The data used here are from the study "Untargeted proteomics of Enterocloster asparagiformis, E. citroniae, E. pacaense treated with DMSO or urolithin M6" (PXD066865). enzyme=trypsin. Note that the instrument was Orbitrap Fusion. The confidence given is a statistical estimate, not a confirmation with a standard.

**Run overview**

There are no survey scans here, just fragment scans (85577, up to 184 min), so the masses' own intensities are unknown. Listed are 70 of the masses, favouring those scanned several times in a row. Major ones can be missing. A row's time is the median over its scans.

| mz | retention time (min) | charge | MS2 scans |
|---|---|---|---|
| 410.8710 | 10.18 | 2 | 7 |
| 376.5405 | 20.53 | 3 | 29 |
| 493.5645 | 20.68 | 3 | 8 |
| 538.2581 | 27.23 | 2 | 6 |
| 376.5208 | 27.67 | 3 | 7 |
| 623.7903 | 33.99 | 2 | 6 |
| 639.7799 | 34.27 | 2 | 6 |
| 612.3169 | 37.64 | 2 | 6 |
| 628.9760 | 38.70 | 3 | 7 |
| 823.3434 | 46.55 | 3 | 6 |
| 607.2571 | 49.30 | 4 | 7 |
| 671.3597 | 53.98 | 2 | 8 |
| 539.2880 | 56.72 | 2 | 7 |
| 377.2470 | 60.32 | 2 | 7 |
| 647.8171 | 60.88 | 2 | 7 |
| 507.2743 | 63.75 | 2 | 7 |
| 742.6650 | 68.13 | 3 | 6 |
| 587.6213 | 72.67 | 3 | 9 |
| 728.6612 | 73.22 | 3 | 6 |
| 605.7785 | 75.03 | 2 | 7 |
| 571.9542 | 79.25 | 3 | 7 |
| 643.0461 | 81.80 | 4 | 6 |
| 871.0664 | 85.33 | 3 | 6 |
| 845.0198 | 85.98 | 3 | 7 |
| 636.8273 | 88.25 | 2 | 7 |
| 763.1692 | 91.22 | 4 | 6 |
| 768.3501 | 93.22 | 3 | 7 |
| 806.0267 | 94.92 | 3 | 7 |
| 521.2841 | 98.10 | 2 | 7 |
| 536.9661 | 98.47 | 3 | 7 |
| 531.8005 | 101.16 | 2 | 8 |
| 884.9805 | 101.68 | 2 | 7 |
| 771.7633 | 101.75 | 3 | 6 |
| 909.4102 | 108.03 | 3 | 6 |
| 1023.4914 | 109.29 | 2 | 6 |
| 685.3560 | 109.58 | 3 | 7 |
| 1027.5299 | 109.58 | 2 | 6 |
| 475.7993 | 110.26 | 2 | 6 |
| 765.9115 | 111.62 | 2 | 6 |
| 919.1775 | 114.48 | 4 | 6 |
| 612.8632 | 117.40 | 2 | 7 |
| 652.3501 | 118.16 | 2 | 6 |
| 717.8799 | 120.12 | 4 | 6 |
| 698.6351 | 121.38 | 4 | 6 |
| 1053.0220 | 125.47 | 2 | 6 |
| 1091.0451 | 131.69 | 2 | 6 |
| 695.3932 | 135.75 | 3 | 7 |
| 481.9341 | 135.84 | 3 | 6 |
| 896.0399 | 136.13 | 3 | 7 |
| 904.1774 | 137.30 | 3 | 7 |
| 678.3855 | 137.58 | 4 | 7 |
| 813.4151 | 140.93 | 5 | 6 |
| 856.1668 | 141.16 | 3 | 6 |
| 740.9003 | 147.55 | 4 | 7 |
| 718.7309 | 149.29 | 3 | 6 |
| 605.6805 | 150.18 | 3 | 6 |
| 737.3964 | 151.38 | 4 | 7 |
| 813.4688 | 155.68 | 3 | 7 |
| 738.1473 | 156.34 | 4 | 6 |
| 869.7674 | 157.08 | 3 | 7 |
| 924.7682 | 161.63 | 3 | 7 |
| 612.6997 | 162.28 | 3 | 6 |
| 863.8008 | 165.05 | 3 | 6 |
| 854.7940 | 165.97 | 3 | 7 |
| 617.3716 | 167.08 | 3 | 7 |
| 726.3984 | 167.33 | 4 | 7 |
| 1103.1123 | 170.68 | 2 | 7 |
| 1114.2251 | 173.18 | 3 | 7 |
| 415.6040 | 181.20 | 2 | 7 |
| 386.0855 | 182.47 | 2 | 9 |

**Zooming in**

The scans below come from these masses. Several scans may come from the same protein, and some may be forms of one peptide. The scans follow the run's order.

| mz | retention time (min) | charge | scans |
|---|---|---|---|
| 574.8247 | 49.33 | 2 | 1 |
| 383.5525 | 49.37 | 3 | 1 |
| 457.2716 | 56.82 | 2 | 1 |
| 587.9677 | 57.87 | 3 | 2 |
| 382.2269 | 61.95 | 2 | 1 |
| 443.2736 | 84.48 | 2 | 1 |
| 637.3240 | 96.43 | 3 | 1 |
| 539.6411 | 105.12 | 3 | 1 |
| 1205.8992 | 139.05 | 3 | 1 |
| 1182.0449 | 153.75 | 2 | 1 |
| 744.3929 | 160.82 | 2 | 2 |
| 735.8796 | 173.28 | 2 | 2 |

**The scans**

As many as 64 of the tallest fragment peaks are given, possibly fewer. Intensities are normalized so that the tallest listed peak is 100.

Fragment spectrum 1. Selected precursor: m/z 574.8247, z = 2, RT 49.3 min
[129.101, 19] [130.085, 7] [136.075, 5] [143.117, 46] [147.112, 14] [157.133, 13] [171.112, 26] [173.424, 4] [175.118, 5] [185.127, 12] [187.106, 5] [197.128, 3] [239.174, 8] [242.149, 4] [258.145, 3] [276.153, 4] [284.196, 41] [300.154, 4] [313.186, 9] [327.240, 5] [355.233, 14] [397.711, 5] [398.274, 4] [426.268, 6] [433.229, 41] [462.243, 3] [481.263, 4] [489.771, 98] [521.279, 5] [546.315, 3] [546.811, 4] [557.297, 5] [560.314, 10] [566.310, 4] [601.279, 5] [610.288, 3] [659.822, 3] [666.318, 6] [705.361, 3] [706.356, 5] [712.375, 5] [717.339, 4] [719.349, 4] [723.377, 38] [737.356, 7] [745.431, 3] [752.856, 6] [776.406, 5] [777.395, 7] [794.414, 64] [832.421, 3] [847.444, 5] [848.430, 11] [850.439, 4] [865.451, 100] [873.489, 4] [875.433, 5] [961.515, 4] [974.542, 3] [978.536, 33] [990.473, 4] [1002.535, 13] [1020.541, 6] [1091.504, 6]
Top candidate: GIIAAYRQEK
Assignment confidence: high
Alternative assignments: none close
From: Orotidine 5'-phosphate decarboxylase (pyrF, C0D4A9, [Clostridium] asparagiforme)
Peak annotations:
[129.101, 19] [y1-H2O] [130.085, 7] [y1-NH3] [136.075, 5] [immonium Y] [143.117, 46] [a2] [147.112, 14] [y1] [157.133, 13] [internal IA-CO] [171.112, 26] [b2] [173.424, 4] [none] [175.118, 5] [none] [185.127, 12] [internal IA] [187.106, 5] [none] [197.128, 3] [none] [239.174, 8] [none] [242.149, 4] [none] [258.145, 3] [y2-H2O] [276.153, 4] [y2] [284.196, 41] [b3] [300.154, 4] [none] [313.186, 9] [none] [327.240, 5] [a4] [355.233, 14] [b4] [397.711, 5] [y6++] [398.274, 4] [a5] [426.268, 6] [b5] [433.229, 41] [y7++] [462.243, 3] [internal AAYR] [481.263, 4] [y8-NH3++] [489.771, 98] [y8++] [521.279, 5] [none] [546.315, 3] [y9++] [546.811, 4] [none] [557.297, 5] [none] [560.314, 10] [y4] [566.310, 4] [precursor-NH3++] [601.279, 5] [none] [610.288, 3] [none] [659.822, 3] [none] [666.318, 6] [none] [705.361, 3] [y5-H2O] [706.356, 5] [y5-NH3] [712.375, 5] [none] [717.339, 4] [none] [719.349, 4] [none] [723.377, 38] [y5] [737.356, 7] [none] [745.431, 3] [b7] [752.856, 6] [none] [776.406, 5] [y6-H2O] [777.395, 7] [y6-NH3] [794.414, 64] [y6] [832.421, 3] [none] [847.444, 5] [y7-H2O] [848.430, 11] [y7-NH3] [850.439, 4] [none] [865.451, 100] [y7] [873.489, 4] [b8] [875.433, 5] [none] [961.515, 4] [y8-NH3] [974.542, 3] [a9] [978.536, 33] [y8] [990.473, 4] [none] [1002.535, 13] [b9] [1020.541, 6] [none] [1091.504, 6] [none]

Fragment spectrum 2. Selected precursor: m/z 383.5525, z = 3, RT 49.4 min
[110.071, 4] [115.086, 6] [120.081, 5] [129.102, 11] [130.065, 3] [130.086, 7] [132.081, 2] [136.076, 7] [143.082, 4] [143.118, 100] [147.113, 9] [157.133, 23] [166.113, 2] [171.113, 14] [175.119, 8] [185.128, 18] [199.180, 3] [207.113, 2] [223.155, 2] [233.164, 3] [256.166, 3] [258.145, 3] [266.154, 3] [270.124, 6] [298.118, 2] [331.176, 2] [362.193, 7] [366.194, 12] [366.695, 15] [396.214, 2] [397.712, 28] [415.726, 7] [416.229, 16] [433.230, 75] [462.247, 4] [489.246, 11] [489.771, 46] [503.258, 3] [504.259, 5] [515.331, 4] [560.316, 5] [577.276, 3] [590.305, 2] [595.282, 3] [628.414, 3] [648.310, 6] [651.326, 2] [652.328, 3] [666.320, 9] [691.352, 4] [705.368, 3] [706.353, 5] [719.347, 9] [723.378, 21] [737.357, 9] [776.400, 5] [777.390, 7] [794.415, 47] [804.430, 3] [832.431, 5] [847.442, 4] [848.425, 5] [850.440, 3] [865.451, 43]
Same neutral mass as scan 1, at another charge and at about the same time. Shared peaks include that scan's y1, y4, y5, y6, y6++, y7, y7++ and y8++.
Top candidate: GIIAAYRQEK
Assignment confidence: high
Alternative assignments: none close
From: Orotidine 5'-phosphate decarboxylase (pyrF, C0D4A9, [Clostridium] asparagiforme)
Peak annotations:
[110.071, 4] [none] [115.086, 6] [internal AA-CO] [120.081, 5] [none] [129.102, 11] [y1-H2O] [130.065, 3] [none] [130.086, 7] [y1-NH3] [132.081, 2] [none] [136.076, 7] [immonium Y] [143.082, 4] [internal AA] [143.118, 100] [a2] [147.113, 9] [y1] [157.133, 23] [internal IA-CO] [166.113, 2] [none] [171.113, 14] [b2] [175.119, 8] [none] [185.128, 18] [internal IA] [199.180, 3] [none] [207.113, 2] [none] [223.155, 2] [none] [233.164, 3] [none] [256.166, 3] [internal IAA] [258.145, 3] [y2-H2O] [266.154, 3] [none] [270.124, 6] [none] [298.118, 2] [none] [331.176, 2] [none] [362.193, 7] [y5++] [366.194, 12] [none] [366.695, 15] [none] [396.214, 2] [none] [397.712, 28] [y6++] [415.726, 7] [none] [416.229, 16] [none] [433.230, 75] [y7++] [462.247, 4] [internal AAYR] [489.246, 11] [none] [489.771, 46] [y8++] [503.258, 3] [none] [504.259, 5] [none] [515.331, 4] [none] [560.316, 5] [y4] [577.276, 3] [internal YRQE] [590.305, 2] [none] [595.282, 3] [none] [628.414, 3] [none] [648.310, 6] [none] [651.326, 2] [none] [652.328, 3] [none] [666.320, 9] [none] [691.352, 4] [none] [705.368, 3] [y5-H2O] [706.353, 5] [y5-NH3] [719.347, 9] [none] [723.378, 21] [y5] [737.357, 9] [none] [776.400, 5] [y6-H2O] [777.390, 7] [y6-NH3] [794.415, 47] [y6] [804.430, 3] [none] [832.431, 5] [none] [847.442, 4] [y7-H2O] [848.425, 5] [y7-NH3] [850.440, 3] [none] [865.451, 43] [y7]

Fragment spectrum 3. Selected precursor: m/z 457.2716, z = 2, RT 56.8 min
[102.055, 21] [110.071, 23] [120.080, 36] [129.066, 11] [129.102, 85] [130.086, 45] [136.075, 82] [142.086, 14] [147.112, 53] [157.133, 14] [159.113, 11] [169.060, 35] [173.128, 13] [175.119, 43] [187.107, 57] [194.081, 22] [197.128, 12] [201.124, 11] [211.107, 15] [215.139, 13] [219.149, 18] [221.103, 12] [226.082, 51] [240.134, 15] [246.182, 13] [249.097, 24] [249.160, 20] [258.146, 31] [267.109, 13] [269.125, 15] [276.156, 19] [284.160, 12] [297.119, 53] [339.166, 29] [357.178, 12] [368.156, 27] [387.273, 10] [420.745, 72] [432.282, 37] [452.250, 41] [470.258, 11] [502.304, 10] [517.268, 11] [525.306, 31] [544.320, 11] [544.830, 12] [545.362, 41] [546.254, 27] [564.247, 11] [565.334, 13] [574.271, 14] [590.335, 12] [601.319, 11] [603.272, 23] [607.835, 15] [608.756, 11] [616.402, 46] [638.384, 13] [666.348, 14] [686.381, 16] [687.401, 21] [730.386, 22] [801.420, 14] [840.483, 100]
Top candidate: [+42.0106]-IQQLIEK
Assignment confidence: fairly high
Alternative assignments: none close
From: Orotidine 5'-phosphate decarboxylase (pyrF, C0D4A9, [Clostridium] asparagiforme)
Peak annotations:
[102.055, 21] [immonium E] [110.071, 23] [none] [120.080, 36] [none] [129.066, 11] [none] [129.102, 85] [y1-H2O] [130.086, 45] [y1-NH3] [136.075, 82] [none] [142.086, 14] [none] [147.112, 53] [y1] [157.133, 14] [none] [159.113, 11] [none] [169.060, 35] [none] [173.128, 13] [none] [175.119, 43] [none] [187.107, 57] [none] [194.081, 22] [none] [197.128, 12] [none] [201.124, 11] [none] [211.107, 15] [none] [215.139, 13] [none] [219.149, 18] [none] [221.103, 12] [none] [226.082, 51] [none] [240.134, 15] [none] [246.182, 13] [none] [249.097, 24] [none] [249.160, 20] [none] [258.146, 31] [y2-H2O] [267.109, 13] [none] [269.125, 15] [none] [276.156, 19] [y2] [284.160, 12] [b2] [297.119, 53] [none] [339.166, 29] [none] [357.178, 12] [none] [368.156, 27] [none] [387.273, 10] [none] [420.745, 72] [none] [432.282, 37] [none] [452.250, 41] [none] [470.258, 11] [none] [502.304, 10] [none] [517.268, 11] [none] [525.306, 31] [b4] [544.320, 11] [none] [544.830, 12] [none] [545.362, 41] [none] [546.254, 27] [none] [564.247, 11] [none] [565.334, 13] [none] [574.271, 14] [none] [590.335, 12] [none] [601.319, 11] [none] [603.272, 23] [none] [607.835, 15] [none] [608.756, 11] [none] [616.402, 46] [none] [638.384, 13] [b5] [666.348, 14] [none] [686.381, 16] [none] [687.401, 21] [none] [730.386, 22] [none] [801.420, 14] [none] [840.483, 100] [none]

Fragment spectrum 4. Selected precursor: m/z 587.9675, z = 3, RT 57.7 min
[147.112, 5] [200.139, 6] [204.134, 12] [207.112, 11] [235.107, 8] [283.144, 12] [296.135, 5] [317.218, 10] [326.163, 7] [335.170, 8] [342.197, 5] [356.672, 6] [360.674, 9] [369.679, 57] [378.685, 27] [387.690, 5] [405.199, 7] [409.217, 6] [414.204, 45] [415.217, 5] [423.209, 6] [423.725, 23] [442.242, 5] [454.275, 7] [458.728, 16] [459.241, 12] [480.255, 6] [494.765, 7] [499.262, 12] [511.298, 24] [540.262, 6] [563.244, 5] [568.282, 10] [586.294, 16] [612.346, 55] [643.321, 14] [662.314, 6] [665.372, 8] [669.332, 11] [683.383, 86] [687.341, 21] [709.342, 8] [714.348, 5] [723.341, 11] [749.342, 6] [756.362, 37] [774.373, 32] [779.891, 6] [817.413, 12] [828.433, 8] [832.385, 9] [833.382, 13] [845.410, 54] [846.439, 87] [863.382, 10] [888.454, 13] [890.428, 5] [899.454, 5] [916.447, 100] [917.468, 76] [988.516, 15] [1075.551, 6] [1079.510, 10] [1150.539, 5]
Top candidate: RGDIGSTSAAYATGHLGK
Assignment confidence: high
Alternative assignments: none close
From: Orotidine 5'-phosphate decarboxylase (pyrF, C0D4A9, [Clostridium] asparagiforme)
Peak annotations:
[147.112, 5] [y1] [200.139, 6] [none] [204.134, 12] [y2] [207.112, 11] [internal AY-CO] [235.107, 8] [internal AY] [283.144, 12] [none] [296.135, 5] [internal TGH] [317.218, 10] [y3] [326.163, 7] [none] [335.170, 8] [b7-H2O++] [342.197, 5] [y7++] [356.672, 6] [none] [360.674, 9] [none] [369.679, 57] [none] [378.685, 27] [b8-H2O++] [387.690, 5] [b8++] [405.199, 7] [none] [409.217, 6] [internal TGHL] [414.204, 45] [b9-H2O++] [415.217, 5] [y8-NH3++] [423.209, 6] [b9++] [423.725, 23] [y8++] [442.242, 5] [b4] [454.275, 7] [y4] [458.728, 16] [b10++] [459.241, 12] [y9++] [480.255, 6] [none] [494.765, 7] [y10++] [499.262, 12] [b5] [511.298, 24] [y5] [540.262, 6] [b11++] [563.244, 5] [none] [568.282, 10] [b6-H2O] [586.294, 16] [b6] [612.346, 55] [y6] [643.321, 14] [none] [662.314, 6] [none] [665.372, 8] [y7-H2O] [669.332, 11] [b7-H2O] [683.383, 86] [y7] [687.341, 21] [b7] [709.342, 8] [none] [714.348, 5] [none] [723.341, 11] [b15++] [749.342, 6] [none] [756.362, 37] [b8-H2O] [774.373, 32] [b8] [779.891, 6] [b16++] [817.413, 12] [a9] [828.433, 8] [y8-H2O] [832.385, 9] [none] [833.382, 13] [none] [845.410, 54] [b9] [846.439, 87] [y8] [863.382, 10] [none] [888.454, 13] [a10] [890.428, 5] [none] [899.454, 5] [none] [916.447, 100] [b10] [917.468, 76] [none] [988.516, 15] [y10] [1075.551, 6] [y11] [1079.510, 10] [b11] [1150.539, 5] [b12]

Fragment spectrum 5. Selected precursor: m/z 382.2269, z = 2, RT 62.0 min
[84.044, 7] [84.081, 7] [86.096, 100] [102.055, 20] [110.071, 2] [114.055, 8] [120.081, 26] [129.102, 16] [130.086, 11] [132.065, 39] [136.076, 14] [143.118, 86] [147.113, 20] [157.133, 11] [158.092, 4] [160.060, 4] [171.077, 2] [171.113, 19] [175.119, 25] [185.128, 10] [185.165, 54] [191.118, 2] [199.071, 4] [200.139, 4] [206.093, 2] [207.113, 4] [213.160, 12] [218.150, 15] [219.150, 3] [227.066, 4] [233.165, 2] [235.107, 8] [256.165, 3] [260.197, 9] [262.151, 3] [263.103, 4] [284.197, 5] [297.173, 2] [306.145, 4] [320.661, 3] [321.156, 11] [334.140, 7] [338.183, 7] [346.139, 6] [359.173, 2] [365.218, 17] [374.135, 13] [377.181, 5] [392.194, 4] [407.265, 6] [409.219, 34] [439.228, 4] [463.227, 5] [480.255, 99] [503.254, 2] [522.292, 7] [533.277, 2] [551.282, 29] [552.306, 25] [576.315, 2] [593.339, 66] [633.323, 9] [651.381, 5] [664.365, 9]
Against scan 1, the neutral mass is about 385.20 Da lighter. Shared peaks include that scan's b2 and b3. Shifted by that mass: that scan's y4 to 175.119 (y1 here), y5 to 338.183 (y2 here), y6 to 409.219 (y3 here), y7 to 480.255 (y4 here), y8 to 593.339 (y5 here).
Top candidate: GIIAAYR
Assignment confidence: medium
Alternative assignments: none close
From: Orotidine 5'-phosphate decarboxylase (pyrF, C0D4A9, [Clostridium] asparagiforme), if the peptide is right
Peak annotations:
[84.044, 7] [none] [84.081, 7] [none] [86.096, 100] [immonium L/I] [102.055, 20] [none] [110.071, 2] [none] [114.055, 8] [none] [120.081, 26] [none] [129.102, 16] [none] [130.086, 11] [none] [132.065, 39] [none] [136.076, 14] [immonium Y] [143.118, 86] [a2] [147.113, 20] [none] [157.133, 11] [internal IA-CO] [158.092, 4] [y1-NH3] [160.060, 4] [none] [171.077, 2] [none] [171.113, 19] [b2] [175.119, 25] [y1] [185.128, 10] [internal IA] [185.165, 54] [none] [191.118, 2] [none] [199.071, 4] [none] [200.139, 4] [none] [206.093, 2] [none] [207.113, 4] [internal AY-CO] [213.160, 12] [none] [218.150, 15] [none] [219.150, 3] [none] [227.066, 4] [none] [233.165, 2] [none] [235.107, 8] [internal AY] [256.165, 3] [internal IAA] [260.197, 9] [none] [262.151, 3] [none] [263.103, 4] [none] [284.197, 5] [b3] [297.173, 2] [y5++] [306.145, 4] [internal AAY] [320.661, 3] [none] [321.156, 11] [y2-NH3] [334.140, 7] [none] [338.183, 7] [y2] [346.139, 6] [none] [359.173, 2] [none] [365.218, 17] [none] [374.135, 13] [none] [377.181, 5] [none] [392.194, 4] [y3-NH3] [407.265, 6] [none] [409.219, 34] [y3] [439.228, 4] [none] [463.227, 5] [y4-NH3] [480.255, 99] [y4] [503.254, 2] [none] [522.292, 7] [none] [533.277, 2] [none] [551.282, 29] [none] [552.306, 25] [none] [576.315, 2] [y5-NH3] [593.339, 66] [y5] [633.323, 9] [none] [651.381, 5] [none] [664.365, 9] [none]

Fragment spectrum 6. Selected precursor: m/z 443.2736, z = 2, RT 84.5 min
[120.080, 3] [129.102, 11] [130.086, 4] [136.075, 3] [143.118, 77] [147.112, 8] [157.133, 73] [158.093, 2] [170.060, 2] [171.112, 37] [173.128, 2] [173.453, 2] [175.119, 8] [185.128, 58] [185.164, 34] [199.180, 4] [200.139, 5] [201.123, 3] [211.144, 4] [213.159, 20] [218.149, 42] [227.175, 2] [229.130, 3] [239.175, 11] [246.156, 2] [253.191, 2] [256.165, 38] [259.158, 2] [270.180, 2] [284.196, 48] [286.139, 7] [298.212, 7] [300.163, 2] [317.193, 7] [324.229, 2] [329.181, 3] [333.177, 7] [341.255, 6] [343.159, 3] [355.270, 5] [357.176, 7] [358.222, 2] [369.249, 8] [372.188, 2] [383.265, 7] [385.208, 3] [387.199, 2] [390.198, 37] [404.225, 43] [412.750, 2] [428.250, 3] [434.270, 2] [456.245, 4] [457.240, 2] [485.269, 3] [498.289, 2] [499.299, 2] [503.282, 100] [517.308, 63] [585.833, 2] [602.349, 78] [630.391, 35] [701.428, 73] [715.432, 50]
Top candidate: GLLVIGDAK
Assignment confidence: low
Alternative assignments: GLIVIGDAK (low)
From: Orotidine 5'-phosphate decarboxylase (pyrF, C0D4A9, [Clostridium] asparagiforme)
Peak annotations (top candidate):
[120.080, 3] [none] [129.102, 11] [y1-H2O] [130.086, 4] [y1-NH3] [136.075, 3] [none] [143.118, 77] [a2] [147.112, 8] [y1] [157.133, 73] [none] [158.093, 2] [none] [170.060, 2] [none] [171.112, 37] [b2] [173.128, 2] [none] [173.453, 2] [none] [175.119, 8] [none] [185.128, 58] [none] [185.164, 34] [internal LV-CO] [199.180, 4] [internal LL-CO] [200.139, 5] [y2-H2O] [201.123, 3] [y2-NH3] [211.144, 4] [none] [213.159, 20] [internal LV] [218.149, 42] [y2] [227.175, 2] [internal LL] [229.130, 3] [none] [239.175, 11] [none] [246.156, 2] [none] [253.191, 2] [none] [256.165, 38] [none] [259.158, 2] [none] [270.180, 2] [internal VIG] [284.196, 48] [b3] [286.139, 7] [internal IGD] [298.212, 7] [none] [300.163, 2] [none] [317.193, 7] [none] [324.229, 2] [none] [329.181, 3] [none] [333.177, 7] [y3] [341.255, 6] [none] [343.159, 3] [none] [355.270, 5] [a4] [357.176, 7] [internal IGDA] [358.222, 2] [y7++] [369.249, 8] [none] [372.188, 2] [y4-H2O] [383.265, 7] [b4] [385.208, 3] [internal VIGD] [387.199, 2] [none] [390.198, 37] [y4] [404.225, 43] [none] [412.750, 2] [none] [428.250, 3] [none] [434.270, 2] [precursor-H2O++] [456.245, 4] [none] [457.240, 2] [none] [485.269, 3] [y5-H2O] [498.289, 2] [none] [499.299, 2] [none] [503.282, 100] [y5] [517.308, 63] [none] [585.833, 2] [none] [602.349, 78] [y6] [630.391, 35] [none] [701.428, 73] [none] [715.432, 50] [y7]
Another precursor seems to contribute: ALALLSAAR, charge 2, m/z 443.28; its peaks: y1 (175.119), b2 (185.128), y2 (246.156), b3 (256.165), y3 (317.193), b4 (369.249), y4 (404.225), y5 (517.308), y6 (630.391), y7 (701.428)

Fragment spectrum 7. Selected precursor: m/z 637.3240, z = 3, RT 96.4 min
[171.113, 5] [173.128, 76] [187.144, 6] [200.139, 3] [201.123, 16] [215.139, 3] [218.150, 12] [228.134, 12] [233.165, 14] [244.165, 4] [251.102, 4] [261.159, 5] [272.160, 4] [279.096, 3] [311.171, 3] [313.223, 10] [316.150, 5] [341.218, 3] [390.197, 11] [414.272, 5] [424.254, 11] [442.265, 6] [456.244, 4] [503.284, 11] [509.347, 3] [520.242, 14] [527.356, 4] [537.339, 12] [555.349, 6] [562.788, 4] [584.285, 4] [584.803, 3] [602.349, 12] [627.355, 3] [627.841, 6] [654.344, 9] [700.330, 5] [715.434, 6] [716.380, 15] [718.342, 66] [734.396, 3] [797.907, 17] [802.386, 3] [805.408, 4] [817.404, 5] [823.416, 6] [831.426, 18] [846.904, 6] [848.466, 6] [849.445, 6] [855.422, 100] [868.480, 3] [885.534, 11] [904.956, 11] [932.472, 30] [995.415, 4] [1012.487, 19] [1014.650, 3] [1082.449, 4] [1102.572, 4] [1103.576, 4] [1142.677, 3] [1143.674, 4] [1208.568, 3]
Top candidate: TVDYC[+58.0055]QEKGLLVIGDAK
Assignment confidence: fairly high
Alternative assignments: none close
From: Orotidine 5'-phosphate decarboxylase (pyrF, C0D4A9, [Clostridium] asparagiforme)
Peak annotations:
[171.113, 5] [none] [173.128, 76] [a2] [187.144, 6] [none] [200.139, 3] [y2-H2O] [201.123, 16] [b2] [215.139, 3] [none] [218.150, 12] [y2] [228.134, 12] [none] [233.165, 14] [none] [244.165, 4] [none] [251.102, 4] [internal DY-CO] [261.159, 5] [none] [272.160, 4] [none] [279.096, 3] [internal DY] [311.171, 3] [none] [313.223, 10] [none] [316.150, 5] [b3] [341.218, 3] [none] [390.197, 11] [y4] [414.272, 5] [none] [424.254, 11] [none] [442.265, 6] [none] [456.244, 4] [none] [503.284, 11] [y5] [509.347, 3] [none] [520.242, 14] [none] [527.356, 4] [none] [537.339, 12] [none] [555.349, 6] [none] [562.788, 4] [none] [584.285, 4] [none] [584.803, 3] [none] [602.349, 12] [y6] [627.355, 3] [y12-NH3++] [627.841, 6] [none] [654.344, 9] [none] [700.330, 5] [none] [715.434, 6] [y7] [716.380, 15] [y13++] [718.342, 66] [none] [734.396, 3] [none] [797.907, 17] [y14++] [802.386, 3] [none] [805.408, 4] [none] [817.404, 5] [none] [823.416, 6] [none] [831.426, 18] [none] [846.904, 6] [b15++] [848.466, 6] [none] [849.445, 6] [none] [855.422, 100] [y15++] [868.480, 3] [none] [885.534, 11] [y9] [904.956, 11] [y16++] [932.472, 30] [none] [995.415, 4] [none] [1012.487, 19] [none] [1014.650, 3] [none] [1082.449, 4] [b9] [1102.572, 4] [none] [1103.576, 4] [none] [1142.677, 3] [y11] [1143.674, 4] [y11 M+1] [1208.568, 3] [none]
Another precursor seems to contribute: GLGLTLPTPM[+15.9949]EK, charge 2, m/z 636.85; its peaks: b2 (171.113), b3 (228.134), b4 (341.218), b5 (442.265), y4 (520.242), b6 (555.349), y6 (718.342), y7 (831.426), y8 (932.472), y10 (1102.572)

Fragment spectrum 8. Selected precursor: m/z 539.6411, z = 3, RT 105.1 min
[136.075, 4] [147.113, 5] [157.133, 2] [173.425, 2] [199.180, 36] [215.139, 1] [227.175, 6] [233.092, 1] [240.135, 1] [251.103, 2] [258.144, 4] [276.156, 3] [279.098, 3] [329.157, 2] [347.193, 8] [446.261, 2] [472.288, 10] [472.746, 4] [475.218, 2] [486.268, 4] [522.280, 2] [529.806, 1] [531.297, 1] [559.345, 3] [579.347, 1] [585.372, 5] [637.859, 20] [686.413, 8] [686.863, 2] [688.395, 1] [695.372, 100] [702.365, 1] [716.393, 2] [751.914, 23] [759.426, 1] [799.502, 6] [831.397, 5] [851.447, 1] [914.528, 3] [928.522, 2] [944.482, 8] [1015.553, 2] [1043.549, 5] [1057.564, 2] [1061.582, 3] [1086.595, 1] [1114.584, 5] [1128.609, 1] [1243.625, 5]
Top candidate: LIDGRPLYELVAEK via the M+1 peak
Assignment confidence: high
Alternative assignments: none close
From: Orotidine 5'-phosphate decarboxylase (pyrF, C0D4A9, [Clostridium] asparagiforme)
Peak annotations:
[136.075, 4] [immonium Y] [147.113, 5] [y1] [157.133, 2] [none] [173.425, 2] [none] [199.180, 36] [a2] [215.139, 1] [none] [227.175, 6] [b2] [233.092, 1] [none] [240.135, 1] [none] [251.103, 2] [none] [258.144, 4] [y2-H2O] [276.156, 3] [y2] [279.098, 3] [none] [329.157, 2] [internal DGR] [347.193, 8] [y3] [446.261, 2] [y4] [472.288, 10] [none] [472.746, 4] [none] [475.218, 2] [none] [486.268, 4] [none] [522.280, 2] [none] [529.806, 1] [none] [531.297, 1] [y9++] [559.345, 3] [y5] [579.347, 1] [none] [585.372, 5] [none] [637.859, 20] [y11++] [686.413, 8] [none] [686.863, 2] [y12-NH3++] [688.395, 1] [none] [695.372, 100] [y12++] [702.365, 1] [none] [716.393, 2] [none] [751.914, 23] [y13++] [759.426, 1] [none] [799.502, 6] [none] [831.397, 5] [none] [851.447, 1] [y7] [914.528, 3] [none] [928.522, 2] [b8] [944.482, 8] [none] [1015.553, 2] [none] [1043.549, 5] [none] [1057.564, 2] [b9] [1061.582, 3] [y9] [1086.595, 1] [none] [1114.584, 5] [none] [1128.609, 1] [none] [1243.625, 5] [none]

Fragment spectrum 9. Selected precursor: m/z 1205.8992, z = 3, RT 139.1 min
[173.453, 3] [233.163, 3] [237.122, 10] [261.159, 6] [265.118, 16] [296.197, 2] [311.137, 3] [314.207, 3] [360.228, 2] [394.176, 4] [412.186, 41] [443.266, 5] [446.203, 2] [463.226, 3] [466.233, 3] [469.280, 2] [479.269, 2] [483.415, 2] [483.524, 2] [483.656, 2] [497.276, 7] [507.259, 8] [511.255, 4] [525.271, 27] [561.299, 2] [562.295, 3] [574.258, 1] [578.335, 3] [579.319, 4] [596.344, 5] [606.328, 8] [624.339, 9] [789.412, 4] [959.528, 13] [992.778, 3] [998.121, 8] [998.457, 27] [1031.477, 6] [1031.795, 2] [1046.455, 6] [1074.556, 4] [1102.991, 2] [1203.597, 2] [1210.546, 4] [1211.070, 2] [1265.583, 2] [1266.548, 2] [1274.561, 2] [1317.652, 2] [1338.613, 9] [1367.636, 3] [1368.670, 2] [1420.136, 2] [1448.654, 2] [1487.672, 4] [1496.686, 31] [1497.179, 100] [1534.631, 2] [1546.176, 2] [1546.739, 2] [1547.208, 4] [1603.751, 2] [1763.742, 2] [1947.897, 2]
Top candidate: TYFLVPGYGAQGGTAADLAHC[+58.0055]FNEDGLGAVVNSSR
Assignment confidence: fairly high
Alternative assignments: none close
From: Orotidine 5'-phosphate decarboxylase (pyrF, C0D4A9, [Clostridium] asparagiforme)
Peak annotations:
[173.453, 3] [none] [233.163, 3] [internal FL-CO] [237.122, 10] [a2] [261.159, 6] [internal FL] [265.118, 16] [b2] [296.197, 2] [none] [311.137, 3] [internal YF] [314.207, 3] [none] [360.228, 2] [internal FLV] [394.176, 4] [b3-H2O] [412.186, 41] [b3] [443.266, 5] [none] [446.203, 2] [y4-NH3] [463.226, 3] [y4] [466.233, 3] [none] [469.280, 2] [none] [479.269, 2] [none] [483.415, 2] [none] [483.524, 2] [none] [483.656, 2] [none] [497.276, 7] [a4] [507.259, 8] [b4-H2O] [511.255, 4] [none] [525.271, 27] [b4] [561.299, 2] [none] [562.295, 3] [y5] [574.258, 1] [internal PGYGAQ] [578.335, 3] [none] [579.319, 4] [none] [596.344, 5] [a5] [606.328, 8] [b5-H2O] [624.339, 9] [b5] [789.412, 4] [none] [959.528, 13] [y10] [992.778, 3] [none] [998.121, 8] [none] [998.457, 27] [none] [1031.477, 6] [y19++] [1031.795, 2] [none] [1046.455, 6] [none] [1074.556, 4] [y11] [1102.991, 2] [none] [1203.597, 2] [y12] [1210.546, 4] [none] [1211.070, 2] [none] [1265.583, 2] [none] [1266.548, 2] [none] [1274.561, 2] [none] [1317.652, 2] [none] [1338.613, 9] [none] [1367.636, 3] [none] [1368.670, 2] [none] [1420.136, 2] [none] [1448.654, 2] [none] [1487.672, 4] [y30-H2O++] [1496.686, 31] [y30++] [1497.179, 100] [y30++ M+1] [1534.631, 2] [none] [1546.176, 2] [none] [1546.739, 2] [none] [1547.208, 4] [none] [1603.751, 2] [none] [1763.742, 2] [none] [1947.897, 2] [none]

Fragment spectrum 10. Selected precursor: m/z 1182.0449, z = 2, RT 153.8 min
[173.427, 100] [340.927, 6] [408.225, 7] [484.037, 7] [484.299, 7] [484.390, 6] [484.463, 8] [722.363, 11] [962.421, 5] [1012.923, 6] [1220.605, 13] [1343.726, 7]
Top candidate: SYSEFGETLEGAADAIWQFNK
Assignment confidence: low
Alternative assignments: none close
From: Orotidine 5'-phosphate decarboxylase (pyrF, C0D4A9, [Clostridium] asparagiforme), if the peptide is right
Peak annotations:
[173.427, 100] [none] [340.927, 6] [none] [408.225, 7] [y3] [484.037, 7] [none] [484.299, 7] [none] [484.390, 6] [none] [484.463, 8] [none] [722.363, 11] [y5] [962.421, 5] [none] [1012.923, 6] [none] [1220.605, 13] [y11] [1343.726, 7] [none]

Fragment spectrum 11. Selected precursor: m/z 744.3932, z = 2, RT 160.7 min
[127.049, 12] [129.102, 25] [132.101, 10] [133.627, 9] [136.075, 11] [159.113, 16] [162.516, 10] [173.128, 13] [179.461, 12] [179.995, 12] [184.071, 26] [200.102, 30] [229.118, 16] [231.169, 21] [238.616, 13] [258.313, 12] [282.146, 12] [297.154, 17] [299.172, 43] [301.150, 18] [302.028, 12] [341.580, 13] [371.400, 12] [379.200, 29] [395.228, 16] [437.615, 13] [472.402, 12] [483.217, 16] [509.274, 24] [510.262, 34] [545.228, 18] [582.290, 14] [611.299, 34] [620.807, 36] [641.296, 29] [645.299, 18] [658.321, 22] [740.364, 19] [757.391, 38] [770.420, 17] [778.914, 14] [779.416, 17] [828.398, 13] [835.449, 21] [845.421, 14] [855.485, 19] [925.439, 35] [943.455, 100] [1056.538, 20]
Top candidate: QAVLDMVADINSVL
Assignment confidence: low
Alternative assignments: QAVIDMVADINSVL (low)
From: Orotidine 5'-phosphate decarboxylase (pyrF, C0D4A9, [Clostridium] asparagiforme)
Peak annotations (top candidate):
[127.049, 12] [none] [129.102, 25] [none] [132.101, 10] [y1] [133.627, 9] [none] [136.075, 11] [none] [159.113, 16] [none] [162.516, 10] [none] [173.128, 13] [none] [179.461, 12] [none] [179.995, 12] [none] [184.071, 26] [none] [200.102, 30] [b2] [229.118, 16] [internal LD] [231.169, 21] [y2] [238.616, 13] [none] [258.313, 12] [none] [282.146, 12] [b3-NH3] [297.154, 17] [none] [299.172, 43] [b3] [301.150, 18] [internal NSV] [302.028, 12] [none] [341.580, 13] [none] [371.400, 12] [none] [379.200, 29] [none] [395.228, 16] [b4-NH3] [437.615, 13] [none] [472.402, 12] [none] [483.217, 16] [none] [509.274, 24] [b5-H2O] [510.262, 34] [b5-NH3] [545.228, 18] [none] [582.290, 14] [none] [611.299, 34] [none] [620.807, 36] [none] [641.296, 29] [b6-NH3] [645.299, 18] [none] [658.321, 22] [b6] [740.364, 19] [b7-NH3] [757.391, 38] [b7] [770.420, 17] [none] [778.914, 14] [none] [779.416, 17] [none] [828.398, 13] [none] [835.449, 21] [none] [845.421, 14] [none] [855.485, 19] [none] [925.439, 35] [b9-H2O] [943.455, 100] [b9] [1056.538, 20] [b10]

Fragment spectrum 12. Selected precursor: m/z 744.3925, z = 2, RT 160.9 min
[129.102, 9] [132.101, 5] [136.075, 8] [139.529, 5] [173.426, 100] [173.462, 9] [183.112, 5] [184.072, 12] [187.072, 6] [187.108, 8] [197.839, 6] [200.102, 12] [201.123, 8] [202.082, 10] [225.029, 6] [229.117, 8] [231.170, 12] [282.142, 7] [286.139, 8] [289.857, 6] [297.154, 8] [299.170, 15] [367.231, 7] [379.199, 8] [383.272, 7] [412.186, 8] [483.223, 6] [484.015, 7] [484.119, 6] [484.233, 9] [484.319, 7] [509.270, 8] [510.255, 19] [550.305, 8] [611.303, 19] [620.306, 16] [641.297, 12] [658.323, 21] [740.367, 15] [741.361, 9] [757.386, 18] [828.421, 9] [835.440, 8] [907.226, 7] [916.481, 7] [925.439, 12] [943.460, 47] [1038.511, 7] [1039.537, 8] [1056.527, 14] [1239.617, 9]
Top candidate: QAVLDMVADINSVL
Assignment confidence: low
Alternative assignments: QAVIDMVADINSVL (low)
From: Orotidine 5'-phosphate decarboxylase (pyrF, C0D4A9, [Clostridium] asparagiforme)
Peak annotations (top candidate):
[129.102, 9] [none] [132.101, 5] [y1] [136.075, 8] [none] [139.529, 5] [none] [173.426, 100] [none] [173.462, 9] [none] [183.112, 5] [none] [184.072, 12] [none] [187.072, 6] [none] [187.108, 8] [none] [197.839, 6] [none] [200.102, 12] [b2] [201.123, 8] [none] [202.082, 10] [none] [225.029, 6] [none] [229.117, 8] [none] [231.170, 12] [y2] [282.142, 7] [b3-NH3] [286.139, 8] [internal VAD] [289.857, 6] [none] [297.154, 8] [none] [299.170, 15] [b3] [367.231, 7] [none] [379.199, 8] [none] [383.272, 7] [none] [412.186, 8] [none] [483.223, 6] [none] [484.015, 7] [none] [484.119, 6] [none] [484.233, 9] [none] [484.319, 7] [none] [509.270, 8] [b5-H2O] [510.255, 19] [b5-NH3] [550.305, 8] [none] [611.303, 19] [none] [620.306, 16] [none] [641.297, 12] [b6-NH3] [658.323, 21] [b6] [740.367, 15] [b7-NH3] [741.361, 9] [none] [757.386, 18] [b7] [828.421, 9] [b8] [835.440, 8] [none] [907.226, 7] [none] [916.481, 7] [none] [925.439, 12] [b9-H2O] [943.460, 47] [b9] [1038.511, 7] [b10-H2O] [1039.537, 8] [none] [1056.527, 14] [b10] [1239.617, 9] [b12-H2O]

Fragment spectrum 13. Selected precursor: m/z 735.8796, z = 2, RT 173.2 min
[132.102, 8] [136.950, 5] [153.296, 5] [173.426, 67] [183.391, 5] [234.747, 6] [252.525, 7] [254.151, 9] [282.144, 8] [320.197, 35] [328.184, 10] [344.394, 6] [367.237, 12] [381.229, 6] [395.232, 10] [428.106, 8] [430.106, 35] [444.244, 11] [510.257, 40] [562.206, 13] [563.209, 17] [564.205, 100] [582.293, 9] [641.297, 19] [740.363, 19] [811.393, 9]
Top candidate: [-17.0265]-QAVLDMVADINSVL
Assignment confidence: low
Alternative assignments: [-17.0265]-QAVIDMVADINSVL (low)
From: Orotidine 5'-phosphate decarboxylase (pyrF, C0D4A9, [Clostridium] asparagiforme)
Peak annotations (top candidate):
[132.102, 8] [y1] [136.950, 5] [none] [153.296, 5] [none] [173.426, 67] [none] [183.391, 5] [none] [234.747, 6] [none] [252.525, 7] [none] [254.151, 9] [a3] [282.144, 8] [b3] [320.197, 35] [none] [328.184, 10] [internal VLD] [344.394, 6] [none] [367.237, 12] [none] [381.229, 6] [none] [395.232, 10] [b4] [428.106, 8] [none] [430.106, 35] [none] [444.244, 11] [none] [510.257, 40] [b5] [562.206, 13] [none] [563.209, 17] [none] [564.205, 100] [none] [582.293, 9] [none] [641.297, 19] [b6] [740.363, 19] [b7] [811.393, 9] [b8]

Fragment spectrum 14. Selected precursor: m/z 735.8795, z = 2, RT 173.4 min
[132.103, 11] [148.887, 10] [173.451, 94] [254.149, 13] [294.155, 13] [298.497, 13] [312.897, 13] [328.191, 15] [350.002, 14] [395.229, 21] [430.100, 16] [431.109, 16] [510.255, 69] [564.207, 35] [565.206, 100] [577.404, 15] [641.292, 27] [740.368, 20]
Top candidate: [-17.0265]-QAVLDMVADINSVL
Assignment confidence: low
Alternative assignments: [-17.0265]-QAVIDMVADINSVL (low)
From: Orotidine 5'-phosphate decarboxylase (pyrF, C0D4A9, [Clostridium] asparagiforme)
Peak annotations (top candidate):
[132.103, 11] [y1] [148.887, 10] [none] [173.451, 94] [none] [254.149, 13] [a3] [294.155, 13] [none] [298.497, 13] [none] [312.897, 13] [none] [328.191, 15] [none] [350.002, 14] [none] [395.229, 21] [b4] [430.100, 16] [none] [431.109, 16] [none] [510.255, 69] [b5] [564.207, 35] [none] [565.206, 100] [none] [577.404, 15] [none] [641.292, 27] [b6] [740.368, 20] [b7]

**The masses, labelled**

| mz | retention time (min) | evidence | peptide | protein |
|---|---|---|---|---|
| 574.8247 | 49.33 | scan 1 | GIIAAYRQEK | pyrF |
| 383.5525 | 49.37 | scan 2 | GIIAAYRQEK | pyrF |
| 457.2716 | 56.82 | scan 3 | [+42.0106]-IQQLIEK | pyrF |
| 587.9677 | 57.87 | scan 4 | RGDIGSTSAAYATGHLGK | pyrF |
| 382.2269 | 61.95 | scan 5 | GIIAAYR (uncertain) | pyrF, if the peptide is right |
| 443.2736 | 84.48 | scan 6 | GLLVIGDAK (I or L uncertain) | pyrF |
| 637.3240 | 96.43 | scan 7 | TVDYC[+58.0055]QEKGLLVIGDAK | pyrF |
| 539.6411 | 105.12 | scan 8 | LIDGRPLYELVAEK via the M+1 peak | pyrF |
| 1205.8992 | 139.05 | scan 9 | TYFLVPGYGAQGGTAADLAHC[+58.0055]FNEDGLGAVVNSSR | pyrF |
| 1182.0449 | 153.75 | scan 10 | SYSEFGETLEGAADAIWQFNK (uncertain) | pyrF, if the peptide is right |
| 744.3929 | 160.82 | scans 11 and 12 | QAVLDMVADINSVL (I or L uncertain) | pyrF |
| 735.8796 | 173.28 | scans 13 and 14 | [-17.0265]-QAVLDMVADINSVL (I or L uncertain) | pyrF |

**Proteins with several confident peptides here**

- Scans 1, 2, 3, 4, 6, 7, 8, 9, 11, 12, 13 and 14: 8 peptides of Orotidine 5'-phosphate decarboxylase (pyrF, C0D4A9, [Clostridium] asparagiforme). These scans cover residues 2-8, 89-123, 182-195, 233-277 and 292-305 of its 305 residues. Scans 5 and 10 may belong here too.